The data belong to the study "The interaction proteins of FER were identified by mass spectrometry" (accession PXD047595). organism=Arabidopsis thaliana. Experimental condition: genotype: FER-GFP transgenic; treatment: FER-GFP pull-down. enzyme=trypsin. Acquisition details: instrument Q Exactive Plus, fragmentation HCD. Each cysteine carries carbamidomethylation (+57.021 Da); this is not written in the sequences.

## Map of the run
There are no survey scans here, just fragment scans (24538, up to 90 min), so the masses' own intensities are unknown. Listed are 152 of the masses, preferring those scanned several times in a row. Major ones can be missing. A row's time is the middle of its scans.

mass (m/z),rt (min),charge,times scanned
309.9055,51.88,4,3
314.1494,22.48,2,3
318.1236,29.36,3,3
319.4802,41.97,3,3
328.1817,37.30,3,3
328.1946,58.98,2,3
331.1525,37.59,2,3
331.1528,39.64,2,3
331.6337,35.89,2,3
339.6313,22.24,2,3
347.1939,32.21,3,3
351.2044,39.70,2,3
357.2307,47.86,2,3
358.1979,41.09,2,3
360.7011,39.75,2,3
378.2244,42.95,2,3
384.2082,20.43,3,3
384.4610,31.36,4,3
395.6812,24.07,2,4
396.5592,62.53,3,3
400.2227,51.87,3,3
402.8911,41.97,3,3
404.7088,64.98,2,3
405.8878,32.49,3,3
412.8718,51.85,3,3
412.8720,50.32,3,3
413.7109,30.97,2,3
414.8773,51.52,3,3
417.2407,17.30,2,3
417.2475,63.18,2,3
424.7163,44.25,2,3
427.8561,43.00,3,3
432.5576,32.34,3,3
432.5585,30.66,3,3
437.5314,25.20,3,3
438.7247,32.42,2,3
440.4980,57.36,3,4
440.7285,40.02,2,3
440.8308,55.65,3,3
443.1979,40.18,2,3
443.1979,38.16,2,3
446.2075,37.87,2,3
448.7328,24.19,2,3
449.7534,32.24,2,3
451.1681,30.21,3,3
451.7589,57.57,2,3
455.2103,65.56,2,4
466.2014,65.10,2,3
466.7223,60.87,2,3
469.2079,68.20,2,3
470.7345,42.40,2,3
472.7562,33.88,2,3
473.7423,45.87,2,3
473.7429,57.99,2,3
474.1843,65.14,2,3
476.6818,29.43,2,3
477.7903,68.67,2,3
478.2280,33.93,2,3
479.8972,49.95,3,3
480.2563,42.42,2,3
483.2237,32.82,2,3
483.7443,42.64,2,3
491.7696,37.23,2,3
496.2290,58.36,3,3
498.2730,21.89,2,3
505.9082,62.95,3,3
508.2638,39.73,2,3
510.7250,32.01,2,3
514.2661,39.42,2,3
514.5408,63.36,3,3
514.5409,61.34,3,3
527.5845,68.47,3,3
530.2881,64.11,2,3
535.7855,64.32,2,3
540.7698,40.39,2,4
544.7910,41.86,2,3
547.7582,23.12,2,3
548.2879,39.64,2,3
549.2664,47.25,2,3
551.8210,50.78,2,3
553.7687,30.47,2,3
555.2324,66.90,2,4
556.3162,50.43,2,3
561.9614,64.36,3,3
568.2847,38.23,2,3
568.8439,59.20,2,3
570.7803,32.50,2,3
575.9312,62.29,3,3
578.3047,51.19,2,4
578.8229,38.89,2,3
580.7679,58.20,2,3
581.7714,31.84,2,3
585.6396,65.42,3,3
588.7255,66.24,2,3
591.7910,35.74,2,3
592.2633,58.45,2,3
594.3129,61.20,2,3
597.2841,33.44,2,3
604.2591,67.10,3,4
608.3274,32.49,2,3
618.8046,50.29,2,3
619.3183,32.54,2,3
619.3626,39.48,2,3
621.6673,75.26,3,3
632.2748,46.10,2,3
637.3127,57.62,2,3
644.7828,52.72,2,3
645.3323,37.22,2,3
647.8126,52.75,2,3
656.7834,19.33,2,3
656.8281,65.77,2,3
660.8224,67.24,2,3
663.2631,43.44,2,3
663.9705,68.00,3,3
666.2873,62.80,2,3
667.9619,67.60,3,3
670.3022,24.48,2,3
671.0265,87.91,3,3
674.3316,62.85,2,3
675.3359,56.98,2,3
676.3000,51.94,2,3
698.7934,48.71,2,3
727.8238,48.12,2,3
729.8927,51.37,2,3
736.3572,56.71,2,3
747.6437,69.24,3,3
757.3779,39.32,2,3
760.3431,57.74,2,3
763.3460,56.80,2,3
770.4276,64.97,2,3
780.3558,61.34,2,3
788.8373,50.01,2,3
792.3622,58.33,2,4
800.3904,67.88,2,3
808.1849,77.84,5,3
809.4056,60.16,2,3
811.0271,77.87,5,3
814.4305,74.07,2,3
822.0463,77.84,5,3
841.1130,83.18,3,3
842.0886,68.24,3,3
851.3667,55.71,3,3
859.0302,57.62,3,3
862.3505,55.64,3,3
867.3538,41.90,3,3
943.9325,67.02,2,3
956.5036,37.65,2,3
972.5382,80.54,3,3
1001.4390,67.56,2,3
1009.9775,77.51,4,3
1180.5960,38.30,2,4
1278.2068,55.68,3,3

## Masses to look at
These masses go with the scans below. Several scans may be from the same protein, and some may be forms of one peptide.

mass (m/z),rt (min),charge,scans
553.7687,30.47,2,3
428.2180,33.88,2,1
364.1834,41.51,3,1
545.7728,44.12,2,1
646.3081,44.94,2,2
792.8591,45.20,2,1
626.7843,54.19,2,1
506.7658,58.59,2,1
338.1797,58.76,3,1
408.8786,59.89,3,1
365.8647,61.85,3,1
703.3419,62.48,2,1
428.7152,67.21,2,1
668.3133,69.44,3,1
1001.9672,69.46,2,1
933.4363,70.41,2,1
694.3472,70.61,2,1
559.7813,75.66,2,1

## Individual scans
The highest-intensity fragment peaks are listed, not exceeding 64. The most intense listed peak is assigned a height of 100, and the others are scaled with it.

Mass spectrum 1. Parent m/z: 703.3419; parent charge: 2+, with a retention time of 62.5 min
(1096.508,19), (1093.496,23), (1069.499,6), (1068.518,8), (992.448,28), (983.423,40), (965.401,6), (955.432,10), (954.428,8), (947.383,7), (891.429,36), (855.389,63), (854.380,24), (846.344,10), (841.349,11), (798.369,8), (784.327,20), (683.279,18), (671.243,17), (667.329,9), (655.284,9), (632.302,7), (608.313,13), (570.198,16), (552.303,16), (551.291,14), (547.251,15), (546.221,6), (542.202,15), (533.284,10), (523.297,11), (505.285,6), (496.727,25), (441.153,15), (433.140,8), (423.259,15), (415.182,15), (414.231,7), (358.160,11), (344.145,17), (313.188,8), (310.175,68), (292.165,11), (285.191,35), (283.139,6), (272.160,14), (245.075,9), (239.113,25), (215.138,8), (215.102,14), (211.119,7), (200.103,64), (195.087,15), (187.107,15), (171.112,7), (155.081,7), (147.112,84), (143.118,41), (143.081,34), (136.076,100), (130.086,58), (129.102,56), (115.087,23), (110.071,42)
Fragment assignments: 110.071 immonium H | 115.087 a2 | 129.102 y1-H2O | 130.086 y1-NH3 | 136.076 immonium Y | 143.081 b2 | 143.118 int(GI-CO) | 147.112 y1 | 171.112 int(GI) | 195.087 int(HG) | 200.103 b3 | 211.119 int(TH-CO) | 215.138 int(IT) | 239.113 int(TH) | 245.075 int(DE) | 272.160 int(GIT) | 285.191 a4 | 292.165 y2-H2O | 310.175 y2 | 313.188 b4 | 358.160 int(DEL) | 414.231 b5 | 423.259 y3 | 433.140 int(GMDE) | 441.153 int(HGMD) | 496.727 y8(2+) | 523.297 a6 | 533.284 b6-H2O | 547.251 y9(2+) | 551.291 b6 | 552.303 y4 | 608.313 b7 | 632.302 y11(2+) | 667.329 y5 | 798.369 y6 | 854.380 b9 | 855.389 y7 | 955.432 a10 | 983.423 b10 | 992.448 y8 | 1068.518 a11 | 1093.496 y9 | 1096.508 b11
Top candidate: AAGITHGMDELYK
Confidence: 99%
Protein: Green fluorescent protein (GFP, P42212, Aequorea victoria)

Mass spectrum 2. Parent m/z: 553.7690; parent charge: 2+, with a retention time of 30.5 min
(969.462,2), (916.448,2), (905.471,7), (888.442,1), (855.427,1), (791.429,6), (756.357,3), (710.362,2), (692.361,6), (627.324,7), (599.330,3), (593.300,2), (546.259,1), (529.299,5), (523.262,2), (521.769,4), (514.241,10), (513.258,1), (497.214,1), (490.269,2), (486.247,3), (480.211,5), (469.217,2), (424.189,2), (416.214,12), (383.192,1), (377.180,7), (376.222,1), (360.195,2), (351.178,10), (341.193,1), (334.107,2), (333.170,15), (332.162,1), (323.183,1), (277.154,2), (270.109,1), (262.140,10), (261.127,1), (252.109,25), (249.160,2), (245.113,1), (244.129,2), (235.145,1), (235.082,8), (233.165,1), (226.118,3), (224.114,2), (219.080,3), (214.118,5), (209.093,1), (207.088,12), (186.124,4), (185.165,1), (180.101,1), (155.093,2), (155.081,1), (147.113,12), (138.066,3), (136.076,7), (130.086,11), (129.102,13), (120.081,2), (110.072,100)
Fragment assignments: 110.072 immonium H | 129.102 y1-H2O | 130.086 y1-NH3 | 136.076 immonium Y | 147.113 y1 | 186.124 int(NV-CO) | 214.118 int(NV) | 219.080 int(M[Oxidation]A) | 224.114 a2 | 235.082 b2-NH3 | 244.129 y2-H2O | 245.113 y2-NH3 | 249.160 int(YI-CO) | 252.109 b2 | 261.127 int(IM[Oxidation]) | 262.140 y2 | 277.154 int(YI) | 323.183 a3 | 332.162 int(IM[Oxidation]A) | 333.170 b3-H2O | 334.107 int(M[Oxidation]AD) | 351.178 b3 | 376.222 int(VYI) | 377.180 int(NVY) | 416.214 y4-CH4SO | 424.189 int(YIM[Oxidation]) | 480.211 y4 | 486.247 a4 | 490.269 int(NVYI) | 497.214 b4-NH3 | 514.241 b4 | 521.769 p-CH4SO(2+) | 523.262 int(VYIM[Oxidation]) | 529.299 y5-CH4SO | 593.300 y5 | 599.330 a5 | 627.324 b5 | 692.361 y6-CH4SO | 710.362 b6-CH4SO | 756.357 y6 | 791.429 y7-CH4SO | 855.427 y7 | 905.471 y8-CH4SO | 969.462 y8
Top candidate: HNVYIM[Oxidation]ADK
Confidence: 99%
Protein: Green fluorescent protein (GFP, P42212, Aequorea victoria)

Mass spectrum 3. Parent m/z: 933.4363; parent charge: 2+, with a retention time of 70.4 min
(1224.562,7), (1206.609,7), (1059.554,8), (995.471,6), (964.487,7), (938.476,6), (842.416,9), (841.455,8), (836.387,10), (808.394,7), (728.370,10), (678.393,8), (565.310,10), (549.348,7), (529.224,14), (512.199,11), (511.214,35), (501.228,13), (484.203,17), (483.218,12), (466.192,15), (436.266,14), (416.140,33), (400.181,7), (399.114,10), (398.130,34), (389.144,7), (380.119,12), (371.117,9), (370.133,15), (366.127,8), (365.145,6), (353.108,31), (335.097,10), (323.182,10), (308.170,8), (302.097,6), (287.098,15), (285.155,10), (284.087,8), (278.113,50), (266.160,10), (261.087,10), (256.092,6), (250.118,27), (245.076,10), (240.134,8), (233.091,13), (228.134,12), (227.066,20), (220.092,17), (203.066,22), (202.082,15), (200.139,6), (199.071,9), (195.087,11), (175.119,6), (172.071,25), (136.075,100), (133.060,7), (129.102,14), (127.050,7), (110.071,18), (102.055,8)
Fragment assignments: 102.055 a1 | 110.071 immonium H | 136.075 immonium Y | 172.071 int(GN) | 195.087 int(GH) | 200.139 int(NI-CO) | 202.082 y2-H2O | 203.066 y2-NH3 | 220.092 y2 | 227.066 b2-H2O | 228.134 int(NI) | 245.076 b2 | 250.118 int(YN-CO) | 266.160 int(HK) | 278.113 int(YN) | 284.087 b3-H2O | 285.155 int(GNI) | 287.098 int(DGN) | 302.097 b3 | 308.170 int(LGH) | 323.182 int(GHK) | 365.145 y3-H2O | 366.127 y3-NH3 | 398.130 b4-H2O | 399.114 b4-NH3 | 400.181 int(DGNI) | 416.140 b4 | 436.266 int(LGHK) | 501.228 a5 | 511.214 b5-H2O | 512.199 b5-NH3 | 529.224 b5 | 808.394 a8 | 836.387 b8 | 964.487 b9 | 1059.554 b10-H2O | 1206.609 b11 | 1224.562 y10
Top candidate: EDGNILGHKLEYNYNS
Confidence: 99%
Protein: Green fluorescent protein (GFP, P42212, Aequorea victoria)

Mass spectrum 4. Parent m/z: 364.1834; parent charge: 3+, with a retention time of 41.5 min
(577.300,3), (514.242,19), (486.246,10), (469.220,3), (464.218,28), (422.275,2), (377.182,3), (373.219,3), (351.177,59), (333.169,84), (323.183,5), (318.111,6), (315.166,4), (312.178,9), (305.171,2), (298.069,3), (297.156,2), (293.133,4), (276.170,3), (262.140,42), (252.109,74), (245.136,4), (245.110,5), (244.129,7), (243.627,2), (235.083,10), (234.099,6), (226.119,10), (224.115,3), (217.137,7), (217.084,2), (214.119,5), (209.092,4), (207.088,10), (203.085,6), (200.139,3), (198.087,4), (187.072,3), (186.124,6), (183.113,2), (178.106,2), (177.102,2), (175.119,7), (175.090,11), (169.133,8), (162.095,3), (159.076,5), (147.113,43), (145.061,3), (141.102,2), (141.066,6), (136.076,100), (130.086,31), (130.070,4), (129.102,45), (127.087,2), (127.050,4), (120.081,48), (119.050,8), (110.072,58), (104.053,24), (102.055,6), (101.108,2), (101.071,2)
Against scan 2, the neutral mass is about 16.00 Da lighter. Shared peaks include scan 2's b2, b3, b4, y1 and y2. Moved by the same mass: that scan's y4 to 464.218, y5 to 577.300.
Fragment assignments: 101.108 immonium K | 104.053 immonium M | 110.072 immonium H | 129.102 y1-H2O | 130.086 y1-NH3 | 136.076 immonium Y | 147.113 y1 | 159.076 int(AD-CO) | 175.090 int(MA-CO) | 186.124 int(NV-CO) | 187.072 int(AD) | 203.085 int(MA) | 214.119 int(NV) | 224.115 a2 | 234.099 b2-H2O | 235.083 b2-NH3 | 244.129 y2-H2O | 245.110 y2-NH3 | 252.109 b2 | 262.140 y2 | 315.166 y3-H2O | 318.111 int(MAD) | 323.183 a3 | 333.169 b3-H2O | 351.177 b3 | 377.182 int(NVY) | 464.218 y4 | 486.246 a4 | 514.242 b4 | 577.300 y5
Top candidate: HNVYIMADK
Confidence: 99%
Protein: Green fluorescent protein (GFP, P42212, Aequorea victoria)

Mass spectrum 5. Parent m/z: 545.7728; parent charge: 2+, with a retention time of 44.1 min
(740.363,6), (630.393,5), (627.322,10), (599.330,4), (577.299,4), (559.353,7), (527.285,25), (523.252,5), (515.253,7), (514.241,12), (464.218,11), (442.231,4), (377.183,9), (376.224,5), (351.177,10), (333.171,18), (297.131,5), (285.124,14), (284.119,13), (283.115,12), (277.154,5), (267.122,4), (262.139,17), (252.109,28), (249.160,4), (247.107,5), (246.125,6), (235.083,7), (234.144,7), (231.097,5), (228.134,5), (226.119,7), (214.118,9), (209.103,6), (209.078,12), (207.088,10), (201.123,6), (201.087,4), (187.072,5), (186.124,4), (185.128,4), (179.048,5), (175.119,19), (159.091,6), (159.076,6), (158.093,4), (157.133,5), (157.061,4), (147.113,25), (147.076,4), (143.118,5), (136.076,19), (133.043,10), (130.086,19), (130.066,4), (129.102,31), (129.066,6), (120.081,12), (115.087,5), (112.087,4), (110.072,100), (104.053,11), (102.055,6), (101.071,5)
The same neutral mass as scan 4, at another charge, but 3 min later. Recurring here: scan 4's b2, b3, b4, y1, y2, y4 and y5.
Fragment assignments: 104.053 immonium M | 110.072 immonium H | 129.102 y1-H2O | 130.086 y1-NH3 | 136.076 immonium Y | 147.113 y1 | 159.076 int(AD-CO) | 186.124 int(NV-CO) | 187.072 int(AD) | 214.118 int(NV) | 235.083 b2-NH3 | 249.160 int(YI-CO) | 252.109 b2 | 262.139 y2 | 277.154 int(YI) | 333.171 y3 | 351.177 b3 | 376.224 int(VYI) | 377.183 int(NVY) | 464.218 y4 | 514.241 b4 | 577.299 y5 | 599.330 a5 | 627.322 b5 | 740.363 y6
Top candidate: HNVYIMADK
Confidence: 99%
Protein: Green fluorescent protein (GFP, P42212, Aequorea victoria)

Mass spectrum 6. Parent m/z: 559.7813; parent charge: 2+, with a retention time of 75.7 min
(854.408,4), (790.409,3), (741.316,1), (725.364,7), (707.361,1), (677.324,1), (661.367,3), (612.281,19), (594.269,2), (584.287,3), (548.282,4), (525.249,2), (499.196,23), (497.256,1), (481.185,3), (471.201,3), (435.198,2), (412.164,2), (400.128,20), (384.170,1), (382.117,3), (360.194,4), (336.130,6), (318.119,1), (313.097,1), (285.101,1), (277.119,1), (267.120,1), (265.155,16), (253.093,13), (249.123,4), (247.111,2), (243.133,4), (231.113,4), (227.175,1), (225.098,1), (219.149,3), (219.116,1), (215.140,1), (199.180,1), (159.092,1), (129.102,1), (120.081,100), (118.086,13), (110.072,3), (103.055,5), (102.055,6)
Fragment assignments: 102.055 immonium E | 110.072 immonium H | 118.086 y1 | 120.081 immonium F | 199.180 int(LL-CO) | 215.140 int(LE-CO) | 219.116 int(M[Oxidation]V-CO) | 225.098 a2 | 227.175 int(LL) | 243.133 int(LE) | 247.111 int(M[Oxidation]V) | 249.123 int(EF-CO) | 253.093 b2 | 265.155 y2 | 277.119 int(EF) | 285.101 int(HM[Oxidation]) | 336.130 b3-CH4SO | 360.194 int(M[Oxidation]VL) | 382.117 b3-H2O | 384.170 int(HM[Oxidation]V) | 400.128 b3 | 435.198 b4-CH4SO | 471.201 a4 | 481.185 b4-H2O | 497.256 int(HM[Oxidation]VL) | 499.196 b4 | 548.282 b5-CH4SO | 584.287 a5 | 594.269 b5-H2O | 612.281 b5 | 661.367 b6-CH4SO | 707.361 b6-H2O | 725.364 b6 | 790.409 b7-CH4SO | 854.408 b7
Top candidate: DHM[Oxidation]VLLEFV
Confidence: 99%
Protein: Green fluorescent protein (GFP, P42212, Aequorea victoria)

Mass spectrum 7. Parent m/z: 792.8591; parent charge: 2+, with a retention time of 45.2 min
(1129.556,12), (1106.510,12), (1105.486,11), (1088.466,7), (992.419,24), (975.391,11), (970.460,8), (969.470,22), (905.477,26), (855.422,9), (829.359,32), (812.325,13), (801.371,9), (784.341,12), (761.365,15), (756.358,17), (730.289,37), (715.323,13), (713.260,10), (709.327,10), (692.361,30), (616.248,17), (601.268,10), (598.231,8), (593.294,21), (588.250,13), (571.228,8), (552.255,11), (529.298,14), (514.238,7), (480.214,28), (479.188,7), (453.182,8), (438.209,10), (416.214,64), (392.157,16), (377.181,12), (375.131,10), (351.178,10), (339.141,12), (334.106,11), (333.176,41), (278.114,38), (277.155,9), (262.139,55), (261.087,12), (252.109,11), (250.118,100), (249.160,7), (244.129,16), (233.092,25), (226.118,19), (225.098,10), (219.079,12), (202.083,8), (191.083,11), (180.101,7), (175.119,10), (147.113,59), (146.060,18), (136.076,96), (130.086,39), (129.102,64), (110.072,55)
Against scan 2, this peptide measures about 478.18 Da heavier. Shared peaks include scan 2's y1, y2, y4, y5, y6, y7 and y8. Moved by the same mass: scan 2's b2 to 730.289 (b6 here), b3 to 829.359 (b7 here), b4 to 992.419 (b8 here).
Fragment assignments: 110.072 immonium H | 129.102 y1-H2O | 130.086 y1-NH3 | 136.076 immonium Y | 147.113 y1 | 191.083 int(M[Oxidation]A-CO) | 202.083 int(NS) | 219.079 int(M[Oxidation]A) | 225.098 int(SH) | 244.129 y2-H2O | 249.160 int(YI-CO) | 250.118 a2 | 252.109 int(HN) | 261.087 b2-NH3 | 262.139 y2 | 277.155 int(YI) | 278.114 b2 | 333.176 y3 | 334.106 int(M[Oxidation]AD) | 339.141 int(NSH) | 351.178 int(HNV) | 375.131 b3-NH3 | 377.181 int(NVY) | 392.157 b3 | 416.214 y4-CH4SO | 438.209 int(SHNV) | 453.182 int(NSHN) | 479.188 b4 | 480.214 y4 | 514.238 int(HNVY) | 529.298 y5-CH4SO | 588.250 a5 | 593.294 y5 | 598.231 b5-H2O | 616.248 b5 | 692.361 y6-CH4SO | 713.260 b6-NH3 | 730.289 b6 | 756.358 y6 | 784.341 p-NH3(2+) | 812.325 b7-NH3 | 829.359 b7 | 855.422 y7 | 905.477 y8-CH4SO | 969.470 y8 | 975.391 b8-NH3 | 992.419 b8 | 1129.556 y10-CH4SO
Top candidate: NYNSHNVYIM[Oxidation]ADK
Confidence: 99%
Protein: Green fluorescent protein (GFP, P42212, Aequorea victoria)

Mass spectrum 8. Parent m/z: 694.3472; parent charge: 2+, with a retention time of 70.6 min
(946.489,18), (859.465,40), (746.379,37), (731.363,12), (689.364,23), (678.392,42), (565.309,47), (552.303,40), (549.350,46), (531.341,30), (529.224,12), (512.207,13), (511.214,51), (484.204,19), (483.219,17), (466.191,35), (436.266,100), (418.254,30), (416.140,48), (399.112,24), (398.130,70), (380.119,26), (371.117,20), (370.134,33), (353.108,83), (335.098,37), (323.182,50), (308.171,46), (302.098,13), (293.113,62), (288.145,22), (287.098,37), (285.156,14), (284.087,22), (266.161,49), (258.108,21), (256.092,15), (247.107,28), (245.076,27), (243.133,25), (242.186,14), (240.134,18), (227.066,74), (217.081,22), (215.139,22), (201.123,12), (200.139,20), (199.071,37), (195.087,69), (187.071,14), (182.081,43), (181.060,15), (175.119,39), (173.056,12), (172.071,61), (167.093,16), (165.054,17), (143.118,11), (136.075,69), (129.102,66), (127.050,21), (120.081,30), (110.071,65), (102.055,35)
Compared with scan 3, this peptide measures about 478.18 Da lighter. Recurring here: scan 3's b2, b3, b4 and b5. Moved by the same mass: scan 3's y10 to 746.379 (y6 here).
Fragment assignments: 102.055 a1 | 110.071 immonium H | 136.075 immonium Y | 182.081 y1 | 217.081 a2 | 227.066 b2-H2O | 245.076 b2 | 284.087 b3-H2O | 285.156 int(GNI) | 287.098 int(DGN) | 293.113 y2-H2O | 302.098 b3 | 308.171 int(LGH) | 323.182 int(GHK) | 398.130 b4-H2O | 399.112 b4-NH3 | 416.140 b4 | 436.266 int(LGHK) | 511.214 b5-H2O | 529.224 b5 | 552.303 y4 | 689.364 y5 | 746.379 y6 | 859.465 y7
Top candidate: EDGNILGHKLEY
Confidence: 99%
Protein: Green fluorescent protein (GFP, P42212, Aequorea victoria)

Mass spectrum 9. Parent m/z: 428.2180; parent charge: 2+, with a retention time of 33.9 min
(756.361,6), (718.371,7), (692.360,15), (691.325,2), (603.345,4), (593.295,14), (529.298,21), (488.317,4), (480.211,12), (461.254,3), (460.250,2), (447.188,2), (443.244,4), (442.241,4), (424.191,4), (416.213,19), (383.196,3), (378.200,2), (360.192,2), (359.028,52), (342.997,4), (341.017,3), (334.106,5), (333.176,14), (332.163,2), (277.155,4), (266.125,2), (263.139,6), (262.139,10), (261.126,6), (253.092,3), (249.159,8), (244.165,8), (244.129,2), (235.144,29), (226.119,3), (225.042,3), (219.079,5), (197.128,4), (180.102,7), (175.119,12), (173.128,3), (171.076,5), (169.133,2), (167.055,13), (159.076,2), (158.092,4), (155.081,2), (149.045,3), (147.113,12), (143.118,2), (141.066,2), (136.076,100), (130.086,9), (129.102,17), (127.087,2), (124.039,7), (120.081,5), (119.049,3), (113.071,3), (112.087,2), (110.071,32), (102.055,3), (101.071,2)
Relative to scan 2, this peptide measures about 251.10 Da lighter. Shared peaks include scan 2's y1, y2, y4, y5 and y6. Shifted by that mass: that scan's b4 to 263.139 (b2 here).
Fragment assignments: 129.102 y1-H2O | 130.086 y1-NH3 | 136.076 immonium Y | 147.113 y1 | 235.144 a2 | 244.129 y2-H2O | 262.139 y2 | 263.139 b2 | 332.163 int(IM[Oxidation]A) | 333.176 y3 | 334.106 int(M[Oxidation]AD) | 416.213 y4-CH4SO | 424.191 int(YIM[Oxidation]) | 447.188 int(IM[Oxidation]AD) | 480.211 y4 | 529.298 y5-CH4SO | 593.295 y5 | 692.360 y6-CH4SO | 756.361 y6
Top candidate: VYIM[Oxidation]ADK
Confidence: 99%
Protein: Green fluorescent protein (GFP, P42212, Aequorea victoria)

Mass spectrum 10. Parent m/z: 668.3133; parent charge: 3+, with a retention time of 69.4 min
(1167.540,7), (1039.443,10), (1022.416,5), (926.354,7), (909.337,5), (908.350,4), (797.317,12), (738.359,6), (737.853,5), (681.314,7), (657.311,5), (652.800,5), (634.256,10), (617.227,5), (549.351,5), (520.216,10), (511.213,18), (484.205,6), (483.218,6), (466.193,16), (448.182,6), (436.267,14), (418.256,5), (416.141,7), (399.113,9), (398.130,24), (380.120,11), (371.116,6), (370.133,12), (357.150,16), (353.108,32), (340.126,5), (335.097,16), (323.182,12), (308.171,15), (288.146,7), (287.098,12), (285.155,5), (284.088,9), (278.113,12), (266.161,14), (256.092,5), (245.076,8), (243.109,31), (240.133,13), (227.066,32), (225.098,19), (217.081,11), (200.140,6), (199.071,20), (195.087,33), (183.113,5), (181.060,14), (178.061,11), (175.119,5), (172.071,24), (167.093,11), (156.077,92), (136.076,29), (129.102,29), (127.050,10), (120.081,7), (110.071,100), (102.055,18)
Relative to scan 3, this peptide measures about 137.06 Da heavier. The peaks in common include scan 3's b2 and b4. Shifted by that mass: scan 3's y2 to 357.150 (y3 here).
Fragment assignments: 102.055 a1 | 110.071 immonium H | 136.076 immonium Y | 156.077 y1 | 167.093 int(GH-CO) | 172.071 int(GN) | 195.087 int(GH) | 217.081 a2 | 225.098 y2-H2O | 227.066 b2-H2O | 243.109 y2 | 245.076 b2 | 266.161 int(HK) | 278.113 int(YN) | 284.088 b3-H2O | 285.155 int(GNI) | 287.098 int(DGN) | 308.171 int(LGH) | 323.182 int(GHK) | 340.126 y3-NH3 | 357.150 y3 | 398.130 b4-H2O | 399.113 b4-NH3 | 416.141 b4 | 436.267 int(LGHK) | 511.213 b5-H2O | 520.216 y4 | 617.227 y5-NH3 | 634.256 y5 | 652.800 y10(2+) | 681.314 y11(2+) | 737.853 y12(2+) | 738.359 y12(2+) isotope | 797.317 y6 | 908.350 y7-H2O | 909.337 y7-NH3 | 926.354 y7 | 1022.416 y8-NH3 | 1039.443 y8 | 1167.540 y9
Top candidate: EDGNILGHKLEYNYNSH
Confidence: 99%
Protein: Green fluorescent protein (GFP, P42212, Aequorea victoria)

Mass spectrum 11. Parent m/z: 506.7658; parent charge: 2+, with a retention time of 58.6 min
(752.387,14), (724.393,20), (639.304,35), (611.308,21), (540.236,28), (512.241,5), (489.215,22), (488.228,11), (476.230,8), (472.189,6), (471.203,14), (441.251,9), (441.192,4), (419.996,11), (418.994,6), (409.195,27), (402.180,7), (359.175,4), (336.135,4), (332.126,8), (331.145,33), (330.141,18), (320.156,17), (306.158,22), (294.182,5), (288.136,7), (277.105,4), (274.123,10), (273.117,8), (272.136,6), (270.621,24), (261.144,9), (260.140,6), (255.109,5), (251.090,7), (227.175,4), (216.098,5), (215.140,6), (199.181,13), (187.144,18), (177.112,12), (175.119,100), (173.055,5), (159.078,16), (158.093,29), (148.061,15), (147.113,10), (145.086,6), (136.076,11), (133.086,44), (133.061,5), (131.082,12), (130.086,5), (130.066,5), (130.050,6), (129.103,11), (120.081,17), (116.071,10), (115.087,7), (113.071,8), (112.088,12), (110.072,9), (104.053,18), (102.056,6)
Fragment assignments: 102.056 immonium E | 104.053 immonium M | 110.072 immonium H | 112.088 immonium R-NH3 | 130.050 y1-H2O | 148.061 y1 | 255.109 b2-NH3 | 261.144 y2 | 270.621 b4(2+) | 272.136 b2 | 320.156 b5(2+) | 409.195 b3 | 512.241 a4 | 540.236 b4 | 611.308 a5 | 639.304 b5 | 724.393 a6 | 752.387 b6
Top candidate: RDHMVLLE
Confidence: 98%
Protein: Green fluorescent protein (GFP, P42212, Aequorea victoria)

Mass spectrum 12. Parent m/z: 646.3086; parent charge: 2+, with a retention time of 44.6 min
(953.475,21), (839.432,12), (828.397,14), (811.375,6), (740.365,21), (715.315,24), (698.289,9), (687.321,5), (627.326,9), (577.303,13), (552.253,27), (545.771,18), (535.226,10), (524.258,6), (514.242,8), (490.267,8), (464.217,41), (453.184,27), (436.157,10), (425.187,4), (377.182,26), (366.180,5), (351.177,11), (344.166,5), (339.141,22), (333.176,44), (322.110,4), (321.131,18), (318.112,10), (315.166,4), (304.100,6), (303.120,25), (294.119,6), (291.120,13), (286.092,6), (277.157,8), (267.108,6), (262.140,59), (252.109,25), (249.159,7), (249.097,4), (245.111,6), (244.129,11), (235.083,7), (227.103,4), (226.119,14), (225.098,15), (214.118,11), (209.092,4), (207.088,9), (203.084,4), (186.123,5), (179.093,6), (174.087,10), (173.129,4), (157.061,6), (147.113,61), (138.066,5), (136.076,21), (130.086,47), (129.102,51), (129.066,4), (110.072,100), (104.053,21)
Compared with scan 5, this peptide measures about 201.07 Da heavier. Shared peaks include scan 5's y1, y2, y3, y4, y5 and y6. Shifted by that mass: scan 5's b2 to 453.184 (b4 here), b3 to 552.253 (b5 here), b4 to 715.315 (b6 here), b5 to 828.397 (b7 here).
Fragment assignments: 104.053 immonium M | 110.072 immonium H | 129.102 y1-H2O | 130.086 y1-NH3 | 136.076 immonium Y | 147.113 y1 | 174.087 a2 | 186.123 int(NV-CO) | 203.084 int(MA) | 207.088 int(SH-H2O) | 214.118 int(NV) | 225.098 int(SH) | 244.129 y2-H2O | 245.111 y2-NH3 | 252.109 int(HN) | 262.140 y2 | 315.166 y3-H2O | 318.112 int(MAD) | 321.131 b3-H2O | 333.176 y3 | 339.141 b3 | 351.177 int(HNV) | 377.182 int(NVY) | 425.187 a4 | 436.157 b4-NH3 | 453.184 b4 | 464.217 y4 | 490.267 int(NVYI) | 514.242 int(HNVY) | 524.258 a5 | 535.226 b5-NH3 | 545.771 y9(2+) | 552.253 b5 | 577.303 y5 | 687.321 a6 | 698.289 b6-NH3 | 715.315 b6 | 740.365 y6 | 811.375 b7-NH3 | 828.397 b7 | 839.432 y7 | 953.475 y8
Top candidate: NSHNVYIMADK
Confidence: 99%
Protein: Green fluorescent protein (GFP, P42212, Aequorea victoria)

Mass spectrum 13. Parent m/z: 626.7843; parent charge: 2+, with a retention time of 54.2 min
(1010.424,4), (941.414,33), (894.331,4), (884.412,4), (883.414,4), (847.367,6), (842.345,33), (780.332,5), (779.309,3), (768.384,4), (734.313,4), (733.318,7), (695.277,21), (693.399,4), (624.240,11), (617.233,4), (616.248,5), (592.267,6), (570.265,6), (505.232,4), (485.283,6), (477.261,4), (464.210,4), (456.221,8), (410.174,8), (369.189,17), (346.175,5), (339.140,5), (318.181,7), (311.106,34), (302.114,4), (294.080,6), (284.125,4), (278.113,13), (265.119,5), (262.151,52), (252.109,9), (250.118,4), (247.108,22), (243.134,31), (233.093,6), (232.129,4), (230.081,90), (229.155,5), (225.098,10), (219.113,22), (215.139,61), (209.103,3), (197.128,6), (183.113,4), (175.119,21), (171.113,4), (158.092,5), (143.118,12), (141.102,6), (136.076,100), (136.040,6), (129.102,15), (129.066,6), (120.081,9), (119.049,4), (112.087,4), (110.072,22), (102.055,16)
Fragment assignments: 102.055 immonium E | 110.072 immonium H | 136.076 immonium Y | 215.139 a2 | 232.129 y2 | 243.134 b2 | 339.140 int(NSH) | 369.189 y3 | 456.221 y4 | 570.265 y5 | 733.318 y6 | 780.332 b6-NH3 | 847.367 y7 | 1010.424 y8
Top candidate: LEYNYNSHNV
Confidence: 95%
Protein: Green fluorescent protein (GFP, P42212, Aequorea victoria)

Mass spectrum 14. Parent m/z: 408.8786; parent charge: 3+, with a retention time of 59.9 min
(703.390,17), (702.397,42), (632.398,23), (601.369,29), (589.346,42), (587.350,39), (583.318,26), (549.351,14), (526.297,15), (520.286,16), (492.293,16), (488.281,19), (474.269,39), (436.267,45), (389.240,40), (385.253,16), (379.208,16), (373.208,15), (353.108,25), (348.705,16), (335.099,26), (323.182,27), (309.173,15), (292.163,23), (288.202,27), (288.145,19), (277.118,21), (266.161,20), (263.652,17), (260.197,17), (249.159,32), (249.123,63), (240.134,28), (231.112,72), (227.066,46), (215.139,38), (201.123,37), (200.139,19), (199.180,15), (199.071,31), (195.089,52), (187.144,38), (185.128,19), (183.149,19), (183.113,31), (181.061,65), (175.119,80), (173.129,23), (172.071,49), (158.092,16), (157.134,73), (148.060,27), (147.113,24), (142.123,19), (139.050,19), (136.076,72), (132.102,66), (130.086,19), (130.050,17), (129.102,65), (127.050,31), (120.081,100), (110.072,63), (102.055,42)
Compared with scan 8, the neutral mass is about 163.07 Da lighter. Moved by the same mass: that scan's y4 to 389.240 (y3 here), y5 to 526.297 (y4 here), y6 to 583.318 (y5 here).
Fragment assignments: 102.055 a1 | 110.072 immonium H | 130.050 y1-H2O | 148.060 y1 | 227.066 b2-H2O | 263.652 y4(2+) | 292.163 y5(2+) | 348.705 y6(2+) | 389.240 y3 | 526.297 y4 | 583.318 y5
Top candidate: EDGNILGHKLE
Confidence: 75%
Protein: Green fluorescent protein (GFP, P42212, Aequorea victoria), if the peptide is right

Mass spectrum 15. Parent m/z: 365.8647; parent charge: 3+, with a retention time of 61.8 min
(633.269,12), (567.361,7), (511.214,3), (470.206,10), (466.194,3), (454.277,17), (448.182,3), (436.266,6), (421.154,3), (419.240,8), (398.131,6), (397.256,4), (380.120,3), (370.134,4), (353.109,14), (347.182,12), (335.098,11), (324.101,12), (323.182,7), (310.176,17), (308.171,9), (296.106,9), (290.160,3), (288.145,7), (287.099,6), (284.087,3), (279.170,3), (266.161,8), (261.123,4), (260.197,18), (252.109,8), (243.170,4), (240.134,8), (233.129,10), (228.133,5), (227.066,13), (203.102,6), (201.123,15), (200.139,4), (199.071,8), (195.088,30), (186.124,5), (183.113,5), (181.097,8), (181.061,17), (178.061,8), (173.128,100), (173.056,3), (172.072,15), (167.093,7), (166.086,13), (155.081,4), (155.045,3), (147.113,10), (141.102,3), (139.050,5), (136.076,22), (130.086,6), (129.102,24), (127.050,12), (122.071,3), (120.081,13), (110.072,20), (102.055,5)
Relative to scan 8, the neutral mass is about 292.11 Da lighter. Moved by the same mass: scan 8's y4 to 260.197 (y2 here), y5 to 397.256 (y3 here), y6 to 454.277 (y4 here), y7 to 567.361 (y5 here).
Fragment assignments: 102.055 a1 | 110.072 immonium H | 227.066 b2-H2O | 243.170 y2-NH3 | 260.197 y2 | 284.087 b3-H2O | 397.256 y3 | 398.131 b4-H2O | 436.266 y4-H2O | 454.277 y4 | 511.214 b5-H2O | 567.361 y5
Top candidate: EDGNILGHKL
Confidence: 90%
Protein: Green fluorescent protein (GFP, P42212, Aequorea victoria)

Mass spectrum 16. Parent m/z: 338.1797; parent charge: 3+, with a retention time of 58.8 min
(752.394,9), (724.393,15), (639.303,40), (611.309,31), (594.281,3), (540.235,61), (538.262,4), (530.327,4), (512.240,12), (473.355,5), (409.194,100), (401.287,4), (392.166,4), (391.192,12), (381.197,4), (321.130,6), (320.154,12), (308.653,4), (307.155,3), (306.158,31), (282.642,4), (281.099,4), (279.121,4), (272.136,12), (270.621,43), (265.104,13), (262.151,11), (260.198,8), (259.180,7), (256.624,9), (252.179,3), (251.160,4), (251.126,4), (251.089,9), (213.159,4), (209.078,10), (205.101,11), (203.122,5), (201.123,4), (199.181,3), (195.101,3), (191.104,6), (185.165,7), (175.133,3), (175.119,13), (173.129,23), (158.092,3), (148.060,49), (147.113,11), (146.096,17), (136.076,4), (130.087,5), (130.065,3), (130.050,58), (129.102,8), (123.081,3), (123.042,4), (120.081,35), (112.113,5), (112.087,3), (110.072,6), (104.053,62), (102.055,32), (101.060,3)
Same neutral mass as scan 11, at another charge and at about the same time. The peaks in common include that scan's b2, b3, b4, b4(2+), b5, b5(2+), b6 and y1.
Fragment assignments: 102.055 immonium E | 104.053 immonium M | 110.072 immonium H | 112.087 immonium R-NH3 | 130.050 y1-H2O | 148.060 y1 | 185.165 int(VL-CO) | 205.101 b3(2+) | 213.159 int(VL) | 270.621 b4(2+) | 272.136 b2 | 320.154 b5(2+) | 381.197 a3 | 392.166 b3-NH3 | 409.194 b3 | 512.240 a4 | 540.235 b4 | 611.309 a5 | 639.303 b5 | 724.393 a6 | 752.394 b6
Top candidate: RDHMVLLE
Confidence: 98%
Protein: Green fluorescent protein (GFP, P42212, Aequorea victoria)

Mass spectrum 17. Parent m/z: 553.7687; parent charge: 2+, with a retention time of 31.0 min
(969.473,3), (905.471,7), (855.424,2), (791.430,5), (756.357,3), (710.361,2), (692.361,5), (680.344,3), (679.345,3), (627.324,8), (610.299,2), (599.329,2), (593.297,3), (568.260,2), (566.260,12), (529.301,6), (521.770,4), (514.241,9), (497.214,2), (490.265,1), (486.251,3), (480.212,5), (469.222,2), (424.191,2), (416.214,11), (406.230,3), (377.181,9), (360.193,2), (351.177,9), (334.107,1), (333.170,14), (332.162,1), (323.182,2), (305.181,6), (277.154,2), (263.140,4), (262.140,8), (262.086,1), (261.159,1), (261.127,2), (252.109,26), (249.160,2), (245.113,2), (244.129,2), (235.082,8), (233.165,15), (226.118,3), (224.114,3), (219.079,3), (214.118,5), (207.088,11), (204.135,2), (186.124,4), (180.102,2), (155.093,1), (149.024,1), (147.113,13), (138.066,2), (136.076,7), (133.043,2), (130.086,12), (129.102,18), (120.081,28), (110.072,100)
Same precursor as scan 2. Recurring here: that scan's b5, y1, y2, y4, y5, y6, y7 and y8.
Fragment assignments: 110.072 immonium H | 129.102 y1-H2O | 130.086 y1-NH3 | 136.076 immonium Y | 147.113 y1 | 186.124 int(NV-CO) | 214.118 int(NV) | 219.079 int(M[Oxidation]A) | 224.114 a2 | 235.082 b2-NH3 | 244.129 y2-H2O | 245.113 y2-NH3 | 249.160 int(YI-CO) | 252.109 b2 | 261.127 int(IM[Oxidation]) | 262.140 y2 | 263.140 int(VY) | 277.154 int(YI) | 323.182 a3 | 332.162 int(IM[Oxidation]A) | 333.170 b3-H2O | 334.107 int(M[Oxidation]AD) | 351.177 b3 | 377.181 int(NVY) | 416.214 y4-CH4SO | 424.191 int(YIM[Oxidation]) | 480.212 y4 | 490.265 int(NVYI) | 497.214 b4-NH3 | 514.241 b4 | 521.770 p-CH4SO(2+) | 529.301 y5-CH4SO | 593.297 y5 | 599.329 a5 | 610.299 b5-NH3 | 627.324 b5 | 692.361 y6-CH4SO | 710.361 b6-CH4SO | 756.357 y6 | 791.430 y7-CH4SO | 855.424 y7 | 905.471 y8-CH4SO | 969.473 y8
Top candidate: HNVYIM[Oxidation]ADK
Confidence: 99%
Protein: Green fluorescent protein (GFP, P42212, Aequorea victoria)

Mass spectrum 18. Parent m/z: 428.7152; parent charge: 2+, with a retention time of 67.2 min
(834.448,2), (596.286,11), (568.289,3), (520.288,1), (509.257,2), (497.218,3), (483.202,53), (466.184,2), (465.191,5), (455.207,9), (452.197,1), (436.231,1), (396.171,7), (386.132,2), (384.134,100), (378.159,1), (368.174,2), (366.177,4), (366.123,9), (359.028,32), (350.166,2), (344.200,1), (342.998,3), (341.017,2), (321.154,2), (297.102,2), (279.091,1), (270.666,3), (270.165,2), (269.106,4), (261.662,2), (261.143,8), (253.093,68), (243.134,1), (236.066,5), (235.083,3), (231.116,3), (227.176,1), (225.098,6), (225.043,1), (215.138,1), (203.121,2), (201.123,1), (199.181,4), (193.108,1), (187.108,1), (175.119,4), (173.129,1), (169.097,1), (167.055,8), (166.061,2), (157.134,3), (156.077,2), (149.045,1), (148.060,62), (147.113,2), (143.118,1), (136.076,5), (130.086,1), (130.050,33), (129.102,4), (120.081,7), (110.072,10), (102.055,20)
Relative to scan 11, this peptide measures about 156.10 Da lighter. The peaks in common include scan 11's y1 and y2. Moved by the same mass: scan 11's b3 to 253.093 (b2 here), b4 to 384.134 (b3 here), b5 to 483.202 (b4 here), b6 to 596.286 (b5 here).
Fragment assignments: 102.055 immonium E | 110.072 immonium H | 130.050 y1-H2O | 148.060 y1 | 199.181 int(LL-CO) | 203.121 int(MV-CO) | 225.098 a2 | 227.176 int(LL) | 231.116 int(MV) | 235.083 b2-H2O | 243.134 y2-H2O | 253.093 b2 | 261.143 y2 | 269.106 int(HM) | 344.200 int(MVL) | 366.123 b3-H2O | 368.174 int(HMV) | 384.134 b3 | 455.207 a4 | 465.191 b4-H2O | 483.202 b4 | 568.289 a5 | 596.286 b5
Top candidate: DHMVLLE
Confidence: 98%
Protein: Green fluorescent protein (GFP, P42212, Aequorea victoria)

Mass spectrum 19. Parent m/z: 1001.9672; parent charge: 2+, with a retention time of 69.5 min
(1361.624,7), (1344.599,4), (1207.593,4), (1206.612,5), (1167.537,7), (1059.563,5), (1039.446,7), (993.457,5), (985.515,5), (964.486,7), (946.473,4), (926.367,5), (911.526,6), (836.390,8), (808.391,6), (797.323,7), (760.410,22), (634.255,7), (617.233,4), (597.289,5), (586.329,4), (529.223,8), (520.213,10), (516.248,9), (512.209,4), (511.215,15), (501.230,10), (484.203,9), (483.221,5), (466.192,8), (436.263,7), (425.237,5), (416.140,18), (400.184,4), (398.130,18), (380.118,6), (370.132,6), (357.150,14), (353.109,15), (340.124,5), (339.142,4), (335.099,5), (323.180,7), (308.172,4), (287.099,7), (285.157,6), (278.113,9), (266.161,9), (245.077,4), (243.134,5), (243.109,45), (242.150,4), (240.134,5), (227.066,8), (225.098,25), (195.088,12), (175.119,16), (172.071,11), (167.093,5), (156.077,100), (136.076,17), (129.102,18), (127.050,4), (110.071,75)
Same neutral mass as scan 10, at another charge and at about the same time. Recurring here: scan 10's y2, y3, y4, y5, y6, y7, y8 and y9.
Fragment assignments: 110.071 immonium H | 136.076 immonium Y | 156.077 y1 | 167.093 int(GH-CO) | 172.071 int(GN) | 195.088 int(GH) | 225.098 y2-H2O | 227.066 b2-H2O | 243.109 y2 | 243.134 int(LE) | 245.077 b2 | 266.161 int(HK) | 278.113 int(YN) | 285.157 int(GNI) | 287.099 int(DGN) | 308.172 int(LGH) | 323.180 int(GHK) | 339.142 y3-H2O | 340.124 y3-NH3 | 357.150 y3 | 398.130 b4-H2O | 400.184 int(DGNI) | 416.140 b4 | 436.263 int(LGHK) | 501.230 a5 | 511.215 b5-H2O | 520.213 y4 | 529.223 b5 | 617.233 y5-NH3 | 634.255 y5 | 797.323 y6 | 808.391 a8 | 836.390 b8 | 926.367 y7 | 946.473 b9-H2O | 964.486 b9 | 993.457 p-NH3(2+) | 1039.446 y8 | 1059.563 b10-H2O | 1167.537 y9 | 1206.612 b11 | 1344.599 y11-NH3 | 1361.624 y11
Top candidate: EDGNILGHKLEYNYNSH
Confidence: 99%
Protein: Green fluorescent protein (GFP, P42212, Aequorea victoria)

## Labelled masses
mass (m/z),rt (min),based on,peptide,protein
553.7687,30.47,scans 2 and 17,HNVYIM[Oxidation]ADK,GFP
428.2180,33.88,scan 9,VYIM[Oxidation]ADK,GFP
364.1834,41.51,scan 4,HNVYIMADK,GFP
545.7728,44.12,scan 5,HNVYIMADK,GFP
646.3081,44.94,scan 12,NSHNVYIMADK,GFP
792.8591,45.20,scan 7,NYNSHNVYIM[Oxidation]ADK,GFP
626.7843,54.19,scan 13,LEYNYNSHNV,GFP
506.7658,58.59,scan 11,RDHMVLLE,GFP
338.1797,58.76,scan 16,RDHMVLLE,GFP
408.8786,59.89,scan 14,EDGNILGHKLE (uncertain),"GFP, if the peptide is right"
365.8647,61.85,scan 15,EDGNILGHKL,GFP
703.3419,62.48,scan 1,AAGITHGMDELYK,GFP
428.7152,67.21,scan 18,DHMVLLE,GFP
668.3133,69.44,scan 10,EDGNILGHKLEYNYNSH,GFP
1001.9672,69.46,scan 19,EDGNILGHKLEYNYNSH,GFP
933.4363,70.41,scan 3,EDGNILGHKLEYNYNS,GFP
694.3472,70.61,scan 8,EDGNILGHKLEY,GFP
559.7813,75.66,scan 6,DHM[Oxidation]VLLEFV,GFP

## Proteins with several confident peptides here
- Scans 1, 2, 3, 4, 5, 6, 7, 8, 9, 10, 11, 12, 13, 15, 16, 17, 18 and 19: 13 peptides of Green fluorescent protein (GFP, P42212, Aequorea victoria). These scans cover residues 132-156, 215-224 and 226-238 of its 238 residues. Scan 14 may belong here too.